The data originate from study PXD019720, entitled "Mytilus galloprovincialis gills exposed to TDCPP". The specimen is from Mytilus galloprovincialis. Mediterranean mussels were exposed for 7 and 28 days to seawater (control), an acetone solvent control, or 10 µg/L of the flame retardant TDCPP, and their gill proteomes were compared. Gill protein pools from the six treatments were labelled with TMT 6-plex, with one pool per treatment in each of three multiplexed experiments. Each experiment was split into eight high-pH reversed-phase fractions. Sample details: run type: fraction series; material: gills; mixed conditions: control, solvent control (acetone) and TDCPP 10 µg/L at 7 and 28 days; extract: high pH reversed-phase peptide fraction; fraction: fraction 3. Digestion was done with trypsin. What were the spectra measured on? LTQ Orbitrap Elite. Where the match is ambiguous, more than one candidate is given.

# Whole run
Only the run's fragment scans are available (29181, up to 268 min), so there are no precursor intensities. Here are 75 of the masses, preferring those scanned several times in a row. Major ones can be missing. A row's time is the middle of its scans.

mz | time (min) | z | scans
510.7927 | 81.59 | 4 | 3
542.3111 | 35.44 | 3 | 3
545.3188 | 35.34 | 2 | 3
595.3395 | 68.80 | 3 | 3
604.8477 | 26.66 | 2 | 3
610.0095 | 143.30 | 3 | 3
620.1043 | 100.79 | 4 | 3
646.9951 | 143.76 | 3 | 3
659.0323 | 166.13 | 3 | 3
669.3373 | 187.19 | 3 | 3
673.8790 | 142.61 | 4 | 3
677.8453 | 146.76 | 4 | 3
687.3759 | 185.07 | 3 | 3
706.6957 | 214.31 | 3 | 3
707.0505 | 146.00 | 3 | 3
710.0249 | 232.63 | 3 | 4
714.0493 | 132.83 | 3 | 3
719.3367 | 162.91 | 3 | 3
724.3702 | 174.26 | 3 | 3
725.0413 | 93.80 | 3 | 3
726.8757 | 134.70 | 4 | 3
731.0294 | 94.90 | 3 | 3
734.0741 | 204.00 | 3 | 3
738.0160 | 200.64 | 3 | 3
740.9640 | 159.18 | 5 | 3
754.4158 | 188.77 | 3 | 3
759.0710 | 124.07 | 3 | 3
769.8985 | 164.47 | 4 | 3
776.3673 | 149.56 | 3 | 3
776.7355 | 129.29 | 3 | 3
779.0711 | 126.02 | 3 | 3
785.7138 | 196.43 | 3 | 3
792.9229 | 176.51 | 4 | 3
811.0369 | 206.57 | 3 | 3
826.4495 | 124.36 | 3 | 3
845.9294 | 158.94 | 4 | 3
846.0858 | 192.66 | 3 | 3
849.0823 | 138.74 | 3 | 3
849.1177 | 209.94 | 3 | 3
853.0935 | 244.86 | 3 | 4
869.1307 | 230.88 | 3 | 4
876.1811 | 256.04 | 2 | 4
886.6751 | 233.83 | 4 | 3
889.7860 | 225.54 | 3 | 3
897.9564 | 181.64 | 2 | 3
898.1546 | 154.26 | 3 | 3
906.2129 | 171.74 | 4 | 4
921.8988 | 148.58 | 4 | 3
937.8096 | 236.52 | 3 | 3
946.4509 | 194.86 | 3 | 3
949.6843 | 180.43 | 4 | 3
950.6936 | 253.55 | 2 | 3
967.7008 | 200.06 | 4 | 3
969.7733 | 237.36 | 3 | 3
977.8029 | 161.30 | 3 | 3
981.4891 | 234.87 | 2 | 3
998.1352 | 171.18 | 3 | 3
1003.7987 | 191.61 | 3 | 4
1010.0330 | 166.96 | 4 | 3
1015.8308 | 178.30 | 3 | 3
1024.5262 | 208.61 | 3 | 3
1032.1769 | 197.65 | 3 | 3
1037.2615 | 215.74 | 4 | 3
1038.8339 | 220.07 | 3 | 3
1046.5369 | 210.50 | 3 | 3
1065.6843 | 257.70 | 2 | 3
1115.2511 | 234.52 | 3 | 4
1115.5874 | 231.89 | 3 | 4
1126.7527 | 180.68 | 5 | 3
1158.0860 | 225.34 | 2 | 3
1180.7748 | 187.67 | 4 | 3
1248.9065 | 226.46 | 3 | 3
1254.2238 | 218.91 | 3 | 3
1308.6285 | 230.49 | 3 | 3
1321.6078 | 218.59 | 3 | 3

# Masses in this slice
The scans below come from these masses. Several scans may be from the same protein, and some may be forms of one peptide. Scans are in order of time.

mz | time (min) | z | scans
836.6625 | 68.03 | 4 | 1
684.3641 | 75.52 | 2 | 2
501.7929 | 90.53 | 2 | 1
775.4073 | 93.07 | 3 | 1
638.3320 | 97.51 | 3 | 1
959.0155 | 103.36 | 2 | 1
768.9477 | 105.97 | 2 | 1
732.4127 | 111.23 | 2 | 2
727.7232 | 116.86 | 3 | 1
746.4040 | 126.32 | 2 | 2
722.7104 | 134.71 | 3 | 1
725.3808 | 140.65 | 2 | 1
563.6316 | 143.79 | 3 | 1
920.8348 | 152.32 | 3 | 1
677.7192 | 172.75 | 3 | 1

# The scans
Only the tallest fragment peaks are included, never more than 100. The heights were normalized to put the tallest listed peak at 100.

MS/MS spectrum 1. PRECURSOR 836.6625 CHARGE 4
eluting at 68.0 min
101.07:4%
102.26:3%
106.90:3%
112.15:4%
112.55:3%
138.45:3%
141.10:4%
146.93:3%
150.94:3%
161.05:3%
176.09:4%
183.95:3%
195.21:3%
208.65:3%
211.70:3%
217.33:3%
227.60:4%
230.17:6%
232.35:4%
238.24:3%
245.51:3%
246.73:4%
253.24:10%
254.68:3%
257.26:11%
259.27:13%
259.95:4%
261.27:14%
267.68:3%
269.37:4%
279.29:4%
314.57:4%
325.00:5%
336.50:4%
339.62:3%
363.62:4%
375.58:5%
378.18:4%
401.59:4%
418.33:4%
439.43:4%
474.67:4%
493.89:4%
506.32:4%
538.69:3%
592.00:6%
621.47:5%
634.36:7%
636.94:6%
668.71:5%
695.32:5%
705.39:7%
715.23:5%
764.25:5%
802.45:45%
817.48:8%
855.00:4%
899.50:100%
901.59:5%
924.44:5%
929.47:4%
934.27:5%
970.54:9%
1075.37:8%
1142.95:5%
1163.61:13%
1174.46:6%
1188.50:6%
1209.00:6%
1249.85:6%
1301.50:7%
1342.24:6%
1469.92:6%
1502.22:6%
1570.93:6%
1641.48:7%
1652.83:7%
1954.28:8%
Fragment annotation: y6+ (899.50) | y5+ (802.45) | b7+ (1163.61) | y7+ (970.54) | b3+ (817.48) | y3+ (634.36) | y4+ (705.39) | whole tag (230.17) | Imm-Q (101.07)
Proposed sequence: (tmt)-DK(tmt)DMGSAHEDSAQEGQTQAPPAEEK(tmt) [0.90]
From: ubiquitinyl hydrolase 1 (MGAL_10B076172, A0A8B6BPP0)

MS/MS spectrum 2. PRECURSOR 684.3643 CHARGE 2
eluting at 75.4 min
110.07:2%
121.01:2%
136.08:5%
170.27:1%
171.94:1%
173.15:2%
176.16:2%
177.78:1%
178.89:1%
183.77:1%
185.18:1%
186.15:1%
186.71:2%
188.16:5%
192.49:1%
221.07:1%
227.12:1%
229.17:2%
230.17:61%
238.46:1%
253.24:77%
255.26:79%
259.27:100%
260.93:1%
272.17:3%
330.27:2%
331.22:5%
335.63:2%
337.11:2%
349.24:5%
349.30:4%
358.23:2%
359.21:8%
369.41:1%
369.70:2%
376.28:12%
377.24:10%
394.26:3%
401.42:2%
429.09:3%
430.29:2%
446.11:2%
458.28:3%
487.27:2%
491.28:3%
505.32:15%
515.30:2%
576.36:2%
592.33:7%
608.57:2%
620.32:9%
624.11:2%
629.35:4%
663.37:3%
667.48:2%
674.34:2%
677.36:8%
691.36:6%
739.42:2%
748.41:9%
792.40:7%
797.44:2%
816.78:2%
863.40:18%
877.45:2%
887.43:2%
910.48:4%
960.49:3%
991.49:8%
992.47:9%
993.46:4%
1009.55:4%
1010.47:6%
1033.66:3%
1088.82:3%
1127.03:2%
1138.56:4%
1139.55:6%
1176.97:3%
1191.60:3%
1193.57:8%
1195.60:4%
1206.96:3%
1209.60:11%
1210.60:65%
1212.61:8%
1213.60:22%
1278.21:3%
Fragment annotation: whole tag (230.17) | b6+ (863.40) | y2+ (505.32) | y1+ (376.28) | b1+ (377.24) | y5+ (748.41) | b7+ (992.47) | b3+ (620.32) | y7+ (991.49) | y4+ (677.36) | a3+ (592.33) | b4+ (691.36) | a1+ (349.24) | b2+ (491.28) | a4+ (663.37) | y6+ (877.45) | b4-NH3+ (674.34)
Proposed sequence: (tmt)-FNEAGDEK(tmt) [0.99]
From: ATP synthase subunit alpha (MGAL_10B056553, A0A8B6CRC1)
Probably co-isolated: (tmt)-EVGNYAEK(tmt) [z=2] - b2+ (458.28) | b3+ (515.30) | y3+ (576.36) | b4+ (629.35) | y4+ (739.42) | b5+ (792.40) | y6+ (910.48) | y7+ (1009.55)

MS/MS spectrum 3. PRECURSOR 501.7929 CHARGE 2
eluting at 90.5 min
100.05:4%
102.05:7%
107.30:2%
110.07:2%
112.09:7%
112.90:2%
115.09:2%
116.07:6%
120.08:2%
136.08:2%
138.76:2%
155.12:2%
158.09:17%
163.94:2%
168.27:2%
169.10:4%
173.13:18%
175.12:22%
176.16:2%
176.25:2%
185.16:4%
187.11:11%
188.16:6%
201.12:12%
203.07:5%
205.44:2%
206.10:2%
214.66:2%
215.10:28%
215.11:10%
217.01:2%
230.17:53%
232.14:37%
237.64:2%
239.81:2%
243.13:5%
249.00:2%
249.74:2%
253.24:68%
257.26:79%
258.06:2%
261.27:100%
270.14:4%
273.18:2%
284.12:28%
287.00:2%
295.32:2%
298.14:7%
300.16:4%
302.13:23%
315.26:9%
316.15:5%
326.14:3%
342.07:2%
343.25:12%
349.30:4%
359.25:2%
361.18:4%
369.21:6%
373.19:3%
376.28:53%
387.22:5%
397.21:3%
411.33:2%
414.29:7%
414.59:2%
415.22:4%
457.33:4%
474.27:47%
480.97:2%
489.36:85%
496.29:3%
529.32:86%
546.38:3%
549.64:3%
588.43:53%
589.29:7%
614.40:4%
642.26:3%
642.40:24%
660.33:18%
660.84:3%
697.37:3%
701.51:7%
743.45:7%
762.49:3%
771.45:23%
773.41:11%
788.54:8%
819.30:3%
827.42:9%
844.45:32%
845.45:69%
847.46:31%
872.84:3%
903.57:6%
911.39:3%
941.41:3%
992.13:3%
Fragment annotation: b3+ (529.32) | whole tag (230.17) | y4+ (474.27) | y2+ (232.14) | b4+ (642.40) | b5+ (771.45) | y1+ (175.12) | y6+ (660.33) | y1-NH3+ (158.09) | b1+ (343.25) | y2-NH3+ (215.11) | a1+ (315.26) | y5+ (589.29) | b2+ (414.29) | a5+ (743.45) | Imm-R-NH3 (112.09) | Imm-E (102.05) | ADL internal (300.16) | a4+ (614.40) | y3+ (361.18) | y4++ (237.64)
Proposed sequence: (tmt)-LADLEGR [0.98]
From: Uncharacterized protein (MGAL_10B066059, A0A8B6BJB1)

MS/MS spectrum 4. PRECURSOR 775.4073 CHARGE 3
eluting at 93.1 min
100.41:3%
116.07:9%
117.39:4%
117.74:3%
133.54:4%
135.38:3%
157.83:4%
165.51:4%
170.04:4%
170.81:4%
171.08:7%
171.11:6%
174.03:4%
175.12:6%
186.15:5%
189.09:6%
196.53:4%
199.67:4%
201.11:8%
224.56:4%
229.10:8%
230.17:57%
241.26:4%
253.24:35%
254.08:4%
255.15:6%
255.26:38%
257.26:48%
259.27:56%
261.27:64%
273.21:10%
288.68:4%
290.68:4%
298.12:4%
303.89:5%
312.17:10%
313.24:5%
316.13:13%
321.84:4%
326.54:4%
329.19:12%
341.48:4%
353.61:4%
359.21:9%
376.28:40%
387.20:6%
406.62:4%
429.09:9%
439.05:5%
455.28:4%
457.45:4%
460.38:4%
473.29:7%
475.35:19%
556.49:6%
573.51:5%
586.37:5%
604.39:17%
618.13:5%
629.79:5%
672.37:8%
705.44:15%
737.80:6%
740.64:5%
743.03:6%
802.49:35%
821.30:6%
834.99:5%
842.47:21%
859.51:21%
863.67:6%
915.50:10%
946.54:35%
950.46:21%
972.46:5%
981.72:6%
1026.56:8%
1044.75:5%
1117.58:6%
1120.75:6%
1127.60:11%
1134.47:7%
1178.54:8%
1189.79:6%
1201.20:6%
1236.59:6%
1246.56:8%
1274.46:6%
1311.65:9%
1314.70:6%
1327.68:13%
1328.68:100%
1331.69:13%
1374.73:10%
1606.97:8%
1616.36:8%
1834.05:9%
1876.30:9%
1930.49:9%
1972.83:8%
Fragment annotation: whole tag (230.17) | y1+ (376.28) | y7+ (946.54) | y5+ (802.49) | y6+ (859.51) | b7+ (950.46) | y2+ (475.35) | y3+ (604.39) | y4+ (705.44) | PMS internal (316.13) | y13-NH3++ (915.50) | b2-H2O+ (171.08) | b2+ (189.09) | y3-H2O+ (586.37) | PMS-H2O internal (298.12)
Proposed sequence: STSSDDK(tmt)PMSISGPTEVK(tmt) [0.99]
From: non-specific serine/threonine protein kinase (MGAL_10B094102, A0A8B6HFZ0)

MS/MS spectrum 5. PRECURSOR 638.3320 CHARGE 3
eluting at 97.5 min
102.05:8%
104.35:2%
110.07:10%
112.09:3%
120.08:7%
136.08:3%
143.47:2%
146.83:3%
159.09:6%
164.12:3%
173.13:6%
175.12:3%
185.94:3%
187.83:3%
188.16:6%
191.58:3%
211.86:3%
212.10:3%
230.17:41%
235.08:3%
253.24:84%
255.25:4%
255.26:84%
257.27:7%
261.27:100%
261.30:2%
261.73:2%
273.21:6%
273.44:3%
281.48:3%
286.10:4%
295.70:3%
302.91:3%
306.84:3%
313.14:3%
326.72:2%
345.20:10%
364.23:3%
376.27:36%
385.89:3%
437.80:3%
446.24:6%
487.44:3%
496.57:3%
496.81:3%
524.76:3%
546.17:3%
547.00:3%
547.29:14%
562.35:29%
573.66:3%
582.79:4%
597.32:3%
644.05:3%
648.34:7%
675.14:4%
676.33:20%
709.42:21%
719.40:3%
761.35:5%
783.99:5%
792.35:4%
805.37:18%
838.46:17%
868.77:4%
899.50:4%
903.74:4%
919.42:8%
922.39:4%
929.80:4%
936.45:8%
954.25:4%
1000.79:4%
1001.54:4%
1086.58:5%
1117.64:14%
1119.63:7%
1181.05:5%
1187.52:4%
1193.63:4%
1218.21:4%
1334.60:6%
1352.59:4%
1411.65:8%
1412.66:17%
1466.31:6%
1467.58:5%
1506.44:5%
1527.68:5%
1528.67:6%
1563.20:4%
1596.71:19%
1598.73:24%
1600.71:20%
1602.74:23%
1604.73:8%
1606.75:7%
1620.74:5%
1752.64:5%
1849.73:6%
Fragment annotation: whole tag (230.17) | y1+ (376.27) | y2+ (562.35) | y3+ (709.42) | b4+ (676.33) | b5+ (805.37) | y4+ (838.46) | b3+ (547.29) | b1+ (345.20) | b6+ (919.42) | Imm-E (102.05) | Imm-F (120.08) | a4+ (648.34) | Imm-W (159.09) | b2+ (446.24) | b9-NH3+ (1334.60) | b8-NH3+ (1187.52) | Imm-R-NH3 (112.09)
Proposed sequence: (tmt)-DTTEENREFWK(tmt) [0.99]
From: Uncharacterized protein (MGAL_10B066059, A0A8B6BJB1)

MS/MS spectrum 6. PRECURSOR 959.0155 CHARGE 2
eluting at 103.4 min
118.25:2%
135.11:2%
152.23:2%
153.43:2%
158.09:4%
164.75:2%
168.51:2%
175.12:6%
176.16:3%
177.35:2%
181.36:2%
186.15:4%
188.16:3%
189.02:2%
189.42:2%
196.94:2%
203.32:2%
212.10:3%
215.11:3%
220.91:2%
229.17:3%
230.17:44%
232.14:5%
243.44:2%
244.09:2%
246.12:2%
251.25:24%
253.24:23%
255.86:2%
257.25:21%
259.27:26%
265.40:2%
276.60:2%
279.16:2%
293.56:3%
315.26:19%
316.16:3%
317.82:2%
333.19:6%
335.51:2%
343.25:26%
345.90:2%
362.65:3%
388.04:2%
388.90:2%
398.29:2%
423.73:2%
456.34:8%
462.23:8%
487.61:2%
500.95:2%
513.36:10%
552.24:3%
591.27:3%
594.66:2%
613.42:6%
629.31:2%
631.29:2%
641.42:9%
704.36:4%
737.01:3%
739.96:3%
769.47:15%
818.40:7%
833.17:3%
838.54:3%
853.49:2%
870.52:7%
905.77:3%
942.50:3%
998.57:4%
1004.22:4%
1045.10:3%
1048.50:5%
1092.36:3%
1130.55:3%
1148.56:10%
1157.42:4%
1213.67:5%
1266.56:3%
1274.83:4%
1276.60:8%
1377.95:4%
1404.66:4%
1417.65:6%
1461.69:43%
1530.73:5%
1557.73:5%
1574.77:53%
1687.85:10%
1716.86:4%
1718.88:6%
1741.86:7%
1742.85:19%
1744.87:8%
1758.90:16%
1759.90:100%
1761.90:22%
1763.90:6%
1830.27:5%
Fragment annotation: y14+ (1574.77) | whole tag (230.17) | y13+ (1461.69) | b1+ (343.25) | a1+ (315.26) | b5+ (769.47) | b3+ (513.36) | y10+ (1148.56) | b4+ (641.42) | y11+ (1276.60) | b2+ (456.34) | y4+ (462.23) | b6+ (870.52) | y7+ (818.40) | y3+ (333.19) | a4+ (613.42) | y1+ (175.12) | y14-NH3+ (1557.73) | y2+ (232.14) | b9+ (1213.67) | b7+ (998.57) | y12+ (1404.66) | y1-NH3+ (158.09) | y6+ (704.36) | y10-H2O+ (1130.55) | y2-NH3+ (215.11) | y3-NH3+ (316.16) | y5+ (591.27) | b6-NH3+ (853.49)
Proposed sequence: (tmt)-ILGQQTQTNLEETGR [0.99]
From: ATP synthase subunit alpha (MGAL_10B056553, A0A8B6CRC1)

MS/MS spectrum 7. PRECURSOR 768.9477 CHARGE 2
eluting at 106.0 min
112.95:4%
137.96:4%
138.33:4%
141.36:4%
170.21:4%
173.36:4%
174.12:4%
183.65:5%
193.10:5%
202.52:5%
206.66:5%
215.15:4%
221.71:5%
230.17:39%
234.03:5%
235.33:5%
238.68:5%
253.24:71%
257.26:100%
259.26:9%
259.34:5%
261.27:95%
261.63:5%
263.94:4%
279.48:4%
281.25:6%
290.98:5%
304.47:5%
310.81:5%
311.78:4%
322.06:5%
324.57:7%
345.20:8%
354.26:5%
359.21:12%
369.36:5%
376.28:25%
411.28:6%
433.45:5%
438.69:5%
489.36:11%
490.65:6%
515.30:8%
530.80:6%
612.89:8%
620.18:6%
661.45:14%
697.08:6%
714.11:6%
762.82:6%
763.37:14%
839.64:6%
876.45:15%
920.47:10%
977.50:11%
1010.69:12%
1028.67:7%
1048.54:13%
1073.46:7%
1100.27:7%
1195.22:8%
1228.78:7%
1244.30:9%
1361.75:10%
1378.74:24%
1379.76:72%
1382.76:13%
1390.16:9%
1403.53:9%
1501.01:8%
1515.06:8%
Fragment annotation: whole tag (230.17) | y1+ (376.28) | b6+ (876.45) | y4+ (661.45) | b5+ (763.37) | b8+ (1048.54) | b1+ (359.21) | y2+ (489.36) | b7+ (977.50)
Proposed sequence: (tmt)-ESSTELTALK(tmt) [0.90]
From: UDP-glucose:glycoprotein glucosyltransferase (MGAL_10B055210, A0A8B6CDP2)

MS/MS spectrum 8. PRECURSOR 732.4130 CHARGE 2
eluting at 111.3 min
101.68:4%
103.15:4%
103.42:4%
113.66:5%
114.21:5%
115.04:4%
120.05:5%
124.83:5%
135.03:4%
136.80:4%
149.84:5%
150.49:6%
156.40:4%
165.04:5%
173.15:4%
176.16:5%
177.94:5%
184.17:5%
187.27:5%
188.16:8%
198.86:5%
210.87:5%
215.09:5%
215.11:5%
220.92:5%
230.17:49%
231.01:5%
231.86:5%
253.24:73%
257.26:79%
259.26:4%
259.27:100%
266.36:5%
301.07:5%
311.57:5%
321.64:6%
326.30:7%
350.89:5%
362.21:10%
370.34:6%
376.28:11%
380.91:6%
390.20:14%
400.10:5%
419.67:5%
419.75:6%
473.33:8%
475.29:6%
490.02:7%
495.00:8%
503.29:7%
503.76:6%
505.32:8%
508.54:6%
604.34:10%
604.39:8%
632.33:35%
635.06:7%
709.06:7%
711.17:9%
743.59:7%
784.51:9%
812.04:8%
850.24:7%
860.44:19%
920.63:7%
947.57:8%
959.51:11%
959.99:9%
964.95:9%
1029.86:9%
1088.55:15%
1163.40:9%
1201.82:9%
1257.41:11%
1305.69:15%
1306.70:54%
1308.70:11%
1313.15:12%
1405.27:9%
Fragment annotation: whole tag (230.17) | b3+ (632.33) | b5+ (860.44) | b7+ (1088.55) | b1+ (390.20) | y1+ (376.28) | b6+ (959.51) | a3+ (604.34) | a1+ (362.21) | y2+ (505.32) | y3+ (604.39) | b2+ (503.29) | a2+ (475.29)
Proposed sequence: (tmt)-C(cam)LEVEVEK(tmt) [0.95]
From: non-specific serine/threonine protein kinase (MGAL_10B094102, A0A8B6HFZ0)

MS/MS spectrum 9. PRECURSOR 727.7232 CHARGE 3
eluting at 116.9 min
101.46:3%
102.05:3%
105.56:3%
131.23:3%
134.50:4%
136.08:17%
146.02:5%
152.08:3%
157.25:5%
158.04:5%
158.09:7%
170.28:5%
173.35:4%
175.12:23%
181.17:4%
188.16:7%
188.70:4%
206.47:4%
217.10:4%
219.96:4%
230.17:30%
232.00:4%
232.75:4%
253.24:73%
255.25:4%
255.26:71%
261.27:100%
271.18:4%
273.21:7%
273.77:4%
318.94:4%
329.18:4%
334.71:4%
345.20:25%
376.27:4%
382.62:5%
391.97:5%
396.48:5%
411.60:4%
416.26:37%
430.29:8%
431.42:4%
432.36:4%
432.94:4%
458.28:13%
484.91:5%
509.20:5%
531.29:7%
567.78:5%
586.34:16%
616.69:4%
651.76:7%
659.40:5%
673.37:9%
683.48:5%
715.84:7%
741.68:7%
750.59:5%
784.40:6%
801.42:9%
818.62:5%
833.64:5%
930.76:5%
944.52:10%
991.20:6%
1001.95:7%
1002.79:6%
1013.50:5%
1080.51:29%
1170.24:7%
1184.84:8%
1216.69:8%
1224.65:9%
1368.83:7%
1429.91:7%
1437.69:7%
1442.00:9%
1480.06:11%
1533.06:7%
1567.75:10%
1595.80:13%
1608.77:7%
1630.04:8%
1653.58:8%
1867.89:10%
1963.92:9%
Fragment annotation: y3+ (416.26) | whole tag (230.17) | b7+ (1080.51) | b1+ (345.20) | y1+ (175.12) | Imm-Y (136.08) | b3+ (586.34) | b2+ (458.28) | b4+ (673.37) | a2+ (430.29) | y8+ (1216.69) | y4+ (531.29) | y1-NH3+ (158.09) | b5-H2O+ (784.40) | y2-NH3+ (271.18) | IQS internal (329.18) | Imm-E (102.05)
Proposed sequence: (tmt)-DIQSEYDNK(tmt)VDQLR [0.99]
From: Uncharacterized protein (MGAL_10B066059, A0A8B6BJB1)

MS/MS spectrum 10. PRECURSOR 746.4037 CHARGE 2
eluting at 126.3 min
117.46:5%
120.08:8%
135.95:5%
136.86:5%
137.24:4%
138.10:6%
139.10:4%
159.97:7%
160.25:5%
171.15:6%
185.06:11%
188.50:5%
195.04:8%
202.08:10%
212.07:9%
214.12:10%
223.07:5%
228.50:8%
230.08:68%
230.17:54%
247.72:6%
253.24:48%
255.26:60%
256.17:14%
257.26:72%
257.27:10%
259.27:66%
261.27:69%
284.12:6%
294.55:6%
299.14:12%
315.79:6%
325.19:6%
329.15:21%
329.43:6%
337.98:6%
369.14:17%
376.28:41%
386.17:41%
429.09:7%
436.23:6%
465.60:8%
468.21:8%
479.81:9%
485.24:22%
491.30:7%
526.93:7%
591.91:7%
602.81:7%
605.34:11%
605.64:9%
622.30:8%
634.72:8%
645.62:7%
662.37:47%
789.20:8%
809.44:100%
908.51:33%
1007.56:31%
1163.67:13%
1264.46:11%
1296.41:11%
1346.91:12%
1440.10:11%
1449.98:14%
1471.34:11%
Fragment annotation: y5+ (809.44) | b2+ (230.08) | whole tag (230.17) | y4+ (662.37) | y1+ (376.28) | b4+ (386.17) | y6+ (908.51) | b5+ (485.24) | b3+ (329.15) | b4-NH3+ (369.14) | VGV internal (256.17) | y9+ (1163.67) | y3+ (605.34) | a2+ (202.08) | NV internal (214.12) | b2-H2O+ (212.07) | b5-NH3+ (468.21) | Imm-F (120.08) | y2+ (491.30)
Proposed sequence: DNVGVVVFGNDK(tmt) [0.99]
From: ATP synthase subunit alpha (MGAL_10B056553, A0A8B6CRC1)

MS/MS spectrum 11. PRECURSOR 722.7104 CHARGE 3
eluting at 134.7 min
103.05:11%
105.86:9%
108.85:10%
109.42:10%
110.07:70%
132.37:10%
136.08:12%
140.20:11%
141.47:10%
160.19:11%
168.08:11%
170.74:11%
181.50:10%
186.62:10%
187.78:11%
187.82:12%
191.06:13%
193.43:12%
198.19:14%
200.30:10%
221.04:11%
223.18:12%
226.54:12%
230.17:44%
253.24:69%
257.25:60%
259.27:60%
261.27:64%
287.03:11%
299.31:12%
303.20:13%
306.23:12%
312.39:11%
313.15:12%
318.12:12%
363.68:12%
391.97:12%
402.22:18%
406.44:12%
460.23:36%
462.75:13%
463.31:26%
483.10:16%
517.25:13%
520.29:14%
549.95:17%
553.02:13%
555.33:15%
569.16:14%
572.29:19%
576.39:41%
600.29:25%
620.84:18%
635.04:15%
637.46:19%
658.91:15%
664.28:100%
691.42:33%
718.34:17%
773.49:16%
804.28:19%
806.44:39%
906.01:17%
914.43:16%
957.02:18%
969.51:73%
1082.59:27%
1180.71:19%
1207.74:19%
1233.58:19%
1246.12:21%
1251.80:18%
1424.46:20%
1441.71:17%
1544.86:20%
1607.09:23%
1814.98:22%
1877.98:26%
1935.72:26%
Fragment annotation: b4+ (664.28) | y6+ (969.51) | Imm-H (110.07) | whole tag (230.17) | y3+ (576.39) | y5+ (806.44) | b2+ (460.23) | y4+ (691.42) | y7+ (1082.59) | y2+ (463.31) | b4-CH4SO+ (600.29) | b3+ (517.25) | Imm-Y (136.08)
Proposed sequence: (tmt)-DN(deam)GM(ox)HAVIIYDDLSK(tmt) [0.98]
From: ATP synthase subunit alpha (MGAL_10B056553, A0A8B6CRC1)

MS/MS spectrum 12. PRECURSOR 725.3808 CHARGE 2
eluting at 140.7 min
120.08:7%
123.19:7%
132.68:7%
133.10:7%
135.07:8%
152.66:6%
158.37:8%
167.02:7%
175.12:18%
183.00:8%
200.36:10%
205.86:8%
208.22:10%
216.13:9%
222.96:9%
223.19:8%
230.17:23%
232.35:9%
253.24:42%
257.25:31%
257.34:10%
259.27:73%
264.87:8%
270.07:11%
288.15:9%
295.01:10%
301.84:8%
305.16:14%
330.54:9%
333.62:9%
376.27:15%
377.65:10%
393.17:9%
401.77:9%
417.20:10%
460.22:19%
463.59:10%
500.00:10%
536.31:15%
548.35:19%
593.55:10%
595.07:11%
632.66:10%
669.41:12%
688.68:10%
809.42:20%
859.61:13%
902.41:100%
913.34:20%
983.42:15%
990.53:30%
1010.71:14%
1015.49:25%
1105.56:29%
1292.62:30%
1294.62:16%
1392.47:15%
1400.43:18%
Fragment annotation: b7+ (902.41) | y9+ (990.53) | y10+ (1105.56) | b8+ (1015.49) | whole tag (230.17) | y4+ (548.35) | b2+ (460.22) | y1+ (175.12) | y2-NH3+ (305.16) | Imm-F (120.08)
Proposed sequence: (tmt)-DDGGVNDLIFR [0.75]
From: Methyltransferase FkbM domain-containing protein (MGAL_10B003049, A0A8B6GH22), if the peptide is right

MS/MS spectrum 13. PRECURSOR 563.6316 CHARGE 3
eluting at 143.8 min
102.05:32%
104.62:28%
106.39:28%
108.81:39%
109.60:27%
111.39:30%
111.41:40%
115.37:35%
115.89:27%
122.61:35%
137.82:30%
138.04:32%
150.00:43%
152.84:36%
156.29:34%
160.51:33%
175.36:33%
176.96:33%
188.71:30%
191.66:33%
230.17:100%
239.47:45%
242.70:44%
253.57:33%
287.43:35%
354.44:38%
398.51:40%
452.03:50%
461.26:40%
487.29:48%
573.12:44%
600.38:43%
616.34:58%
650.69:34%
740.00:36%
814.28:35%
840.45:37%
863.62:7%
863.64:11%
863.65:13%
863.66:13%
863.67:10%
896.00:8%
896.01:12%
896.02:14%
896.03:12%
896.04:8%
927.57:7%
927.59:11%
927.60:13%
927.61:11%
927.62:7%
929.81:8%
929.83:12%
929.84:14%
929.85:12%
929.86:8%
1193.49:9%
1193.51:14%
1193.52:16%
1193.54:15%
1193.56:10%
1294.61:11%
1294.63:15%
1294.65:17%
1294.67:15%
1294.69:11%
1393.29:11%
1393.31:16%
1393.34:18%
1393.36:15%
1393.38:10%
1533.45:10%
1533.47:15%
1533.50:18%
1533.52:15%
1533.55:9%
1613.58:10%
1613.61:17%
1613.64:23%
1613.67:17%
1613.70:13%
Fragment annotation: whole tag (230.17) | y5+ (616.34) | b2+ (487.29) | b3+ (600.38) | Imm-E (102.05)
Proposed sequence: (tmt)-WAIGDDSVIEQAR [0.90]
From: Uncharacterized protein (MGAL_10B052987, A0A8B6D0G2)

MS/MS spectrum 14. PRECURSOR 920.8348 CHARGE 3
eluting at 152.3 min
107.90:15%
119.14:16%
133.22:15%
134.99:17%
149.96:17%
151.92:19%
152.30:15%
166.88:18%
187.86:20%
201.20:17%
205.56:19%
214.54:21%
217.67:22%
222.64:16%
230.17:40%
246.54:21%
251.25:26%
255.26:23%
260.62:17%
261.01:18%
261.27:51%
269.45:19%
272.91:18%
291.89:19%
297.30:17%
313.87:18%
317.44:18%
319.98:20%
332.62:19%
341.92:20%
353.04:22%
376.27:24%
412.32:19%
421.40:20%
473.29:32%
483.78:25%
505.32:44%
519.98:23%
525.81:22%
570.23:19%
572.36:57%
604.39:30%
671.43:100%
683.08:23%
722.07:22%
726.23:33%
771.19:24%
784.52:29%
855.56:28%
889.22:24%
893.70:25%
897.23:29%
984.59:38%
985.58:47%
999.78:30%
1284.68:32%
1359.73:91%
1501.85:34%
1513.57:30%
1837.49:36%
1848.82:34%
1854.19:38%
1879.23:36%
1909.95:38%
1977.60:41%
Fragment annotation: b4+ (671.43) | y10+ (1359.73) | b3+ (572.36) | y2+ (505.32) | whole tag (230.17) | b7+ (984.59) | b2+ (473.29) | y3+ (604.39) | b5+ (784.52) | b6+ (855.56) | y1+ (376.27)
Proposed sequence: K(tmt)DVVIAEC(cam)GSLPVDEPFAVEK(tmt) [0.98]
From: Peptidyl-prolyl cis-trans isomerase (MGAL_10B022338, A0A8B6C6Z2)

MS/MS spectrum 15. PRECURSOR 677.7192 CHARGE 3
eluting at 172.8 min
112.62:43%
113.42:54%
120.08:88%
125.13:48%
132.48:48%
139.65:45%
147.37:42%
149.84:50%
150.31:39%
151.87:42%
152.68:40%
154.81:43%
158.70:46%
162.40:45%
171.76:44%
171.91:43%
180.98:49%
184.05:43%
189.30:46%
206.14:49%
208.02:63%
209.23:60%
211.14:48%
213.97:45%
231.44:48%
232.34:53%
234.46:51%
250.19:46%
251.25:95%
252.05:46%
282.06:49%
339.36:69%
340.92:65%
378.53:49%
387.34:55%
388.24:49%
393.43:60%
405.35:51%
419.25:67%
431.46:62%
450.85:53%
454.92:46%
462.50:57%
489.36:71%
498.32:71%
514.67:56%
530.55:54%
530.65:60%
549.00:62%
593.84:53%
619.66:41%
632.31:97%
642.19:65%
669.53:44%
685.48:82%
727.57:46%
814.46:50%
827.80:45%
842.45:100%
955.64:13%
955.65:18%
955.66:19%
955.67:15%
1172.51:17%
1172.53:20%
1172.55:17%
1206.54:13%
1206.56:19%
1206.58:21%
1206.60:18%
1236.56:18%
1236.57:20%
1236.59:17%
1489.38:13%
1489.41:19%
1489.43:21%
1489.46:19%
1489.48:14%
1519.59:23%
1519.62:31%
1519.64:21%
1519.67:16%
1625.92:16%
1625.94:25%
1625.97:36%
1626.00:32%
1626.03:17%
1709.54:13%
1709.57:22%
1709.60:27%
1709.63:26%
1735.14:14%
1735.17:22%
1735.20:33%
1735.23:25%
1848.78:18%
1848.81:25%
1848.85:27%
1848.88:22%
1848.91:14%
Fragment annotation: b6+ (842.45) | b4+ (632.31) | Imm-F (120.08) | y4+ (685.48) | y2+ (489.36) | a6+ (814.46) | b2+ (388.24) | y12-H2O+ (1625.92)
Proposed sequence: (tmt)-SADEPIIFDEPVLK(tmt) [0.90]
From: Aldehyde reductase (MGAL_10B063431, A0A8B6G497)

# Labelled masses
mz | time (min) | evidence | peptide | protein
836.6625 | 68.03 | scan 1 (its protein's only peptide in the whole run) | (tmt)-DK(tmt)DMGSAHEDSAQEGQTQAPPAEEK(tmt) | ubiquitinyl hydrolase 1 (A0A8B6BPP0) (rests on one peptide)
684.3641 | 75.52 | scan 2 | (tmt)-FNEAGDEK(tmt) | ATP synthase subunit alpha (A0A8B6CRC1)
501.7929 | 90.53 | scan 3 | (tmt)-LADLEGR | Uncharacterized protein (A0A8B6BJB1)
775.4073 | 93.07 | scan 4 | STSSDDK(tmt)PMSISGPTEVK(tmt) | non-specific serine/threonine protein kinase (A0A8B6HFZ0)
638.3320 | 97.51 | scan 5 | (tmt)-DTTEENREFWK(tmt) | Uncharacterized protein (A0A8B6BJB1)
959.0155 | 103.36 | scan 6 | (tmt)-ILGQQTQTNLEETGR | ATP synthase subunit alpha (A0A8B6CRC1)
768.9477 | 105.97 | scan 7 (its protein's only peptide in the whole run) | (tmt)-ESSTELTALK(tmt) | UDP-glucose:glycoprotein glucosyltransferase (A0A8B6CDP2) (rests on one peptide)
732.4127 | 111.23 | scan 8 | (tmt)-C(cam)LEVEVEK(tmt) | non-specific serine/threonine protein kinase (A0A8B6HFZ0)
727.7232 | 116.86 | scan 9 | (tmt)-DIQSEYDNK(tmt)VDQLR | Uncharacterized protein (A0A8B6BJB1)
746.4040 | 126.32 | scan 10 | DNVGVVVFGNDK(tmt) | ATP synthase subunit alpha (A0A8B6CRC1)
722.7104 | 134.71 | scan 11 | (tmt)-DN(deam)GM(ox)HAVIIYDDLSK(tmt) | ATP synthase subunit alpha (A0A8B6CRC1)
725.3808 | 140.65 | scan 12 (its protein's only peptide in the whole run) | (tmt)-DDGGVNDLIFR (uncertain) | Methyltransferase FkbM domain-containing protein (A0A8B6GH22), if the peptide is right (rests on one peptide)
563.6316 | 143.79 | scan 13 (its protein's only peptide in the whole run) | (tmt)-WAIGDDSVIEQAR | Uncharacterized protein (A0A8B6D0G2) (rests on one peptide)
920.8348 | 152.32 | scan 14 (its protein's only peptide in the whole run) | K(tmt)DVVIAEC(cam)GSLPVDEPFAVEK(tmt) | Peptidyl-prolyl cis-trans isomerase (A0A8B6C6Z2) (rests on one peptide)
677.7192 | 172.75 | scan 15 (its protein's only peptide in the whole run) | (tmt)-SADEPIIFDEPVLK(tmt) | Aldehyde reductase (A0A8B6G497) (rests on one peptide)

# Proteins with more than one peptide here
- Scans 2, 6, 10 and 11: 4 peptides of ATP synthase subunit alpha (MGAL_10B056553, A0A8B6CRC1). These scans cover residues 57-71, 110-121, 230-237 and 300-314 of its 551 residues.
- Scans 3, 5 and 9: 3 peptides of Uncharacterized protein (MGAL_10B066059, A0A8B6BJB1). These scans cover residues 301-311, 320-333 and 379-385 of its 631 residues.
- Scans 4 and 8: 2 peptides of non-specific serine/threonine protein kinase (MGAL_10B094102, A0A8B6HFZ0). These scans cover residues 12-29 and 444-451 of its 486 residues.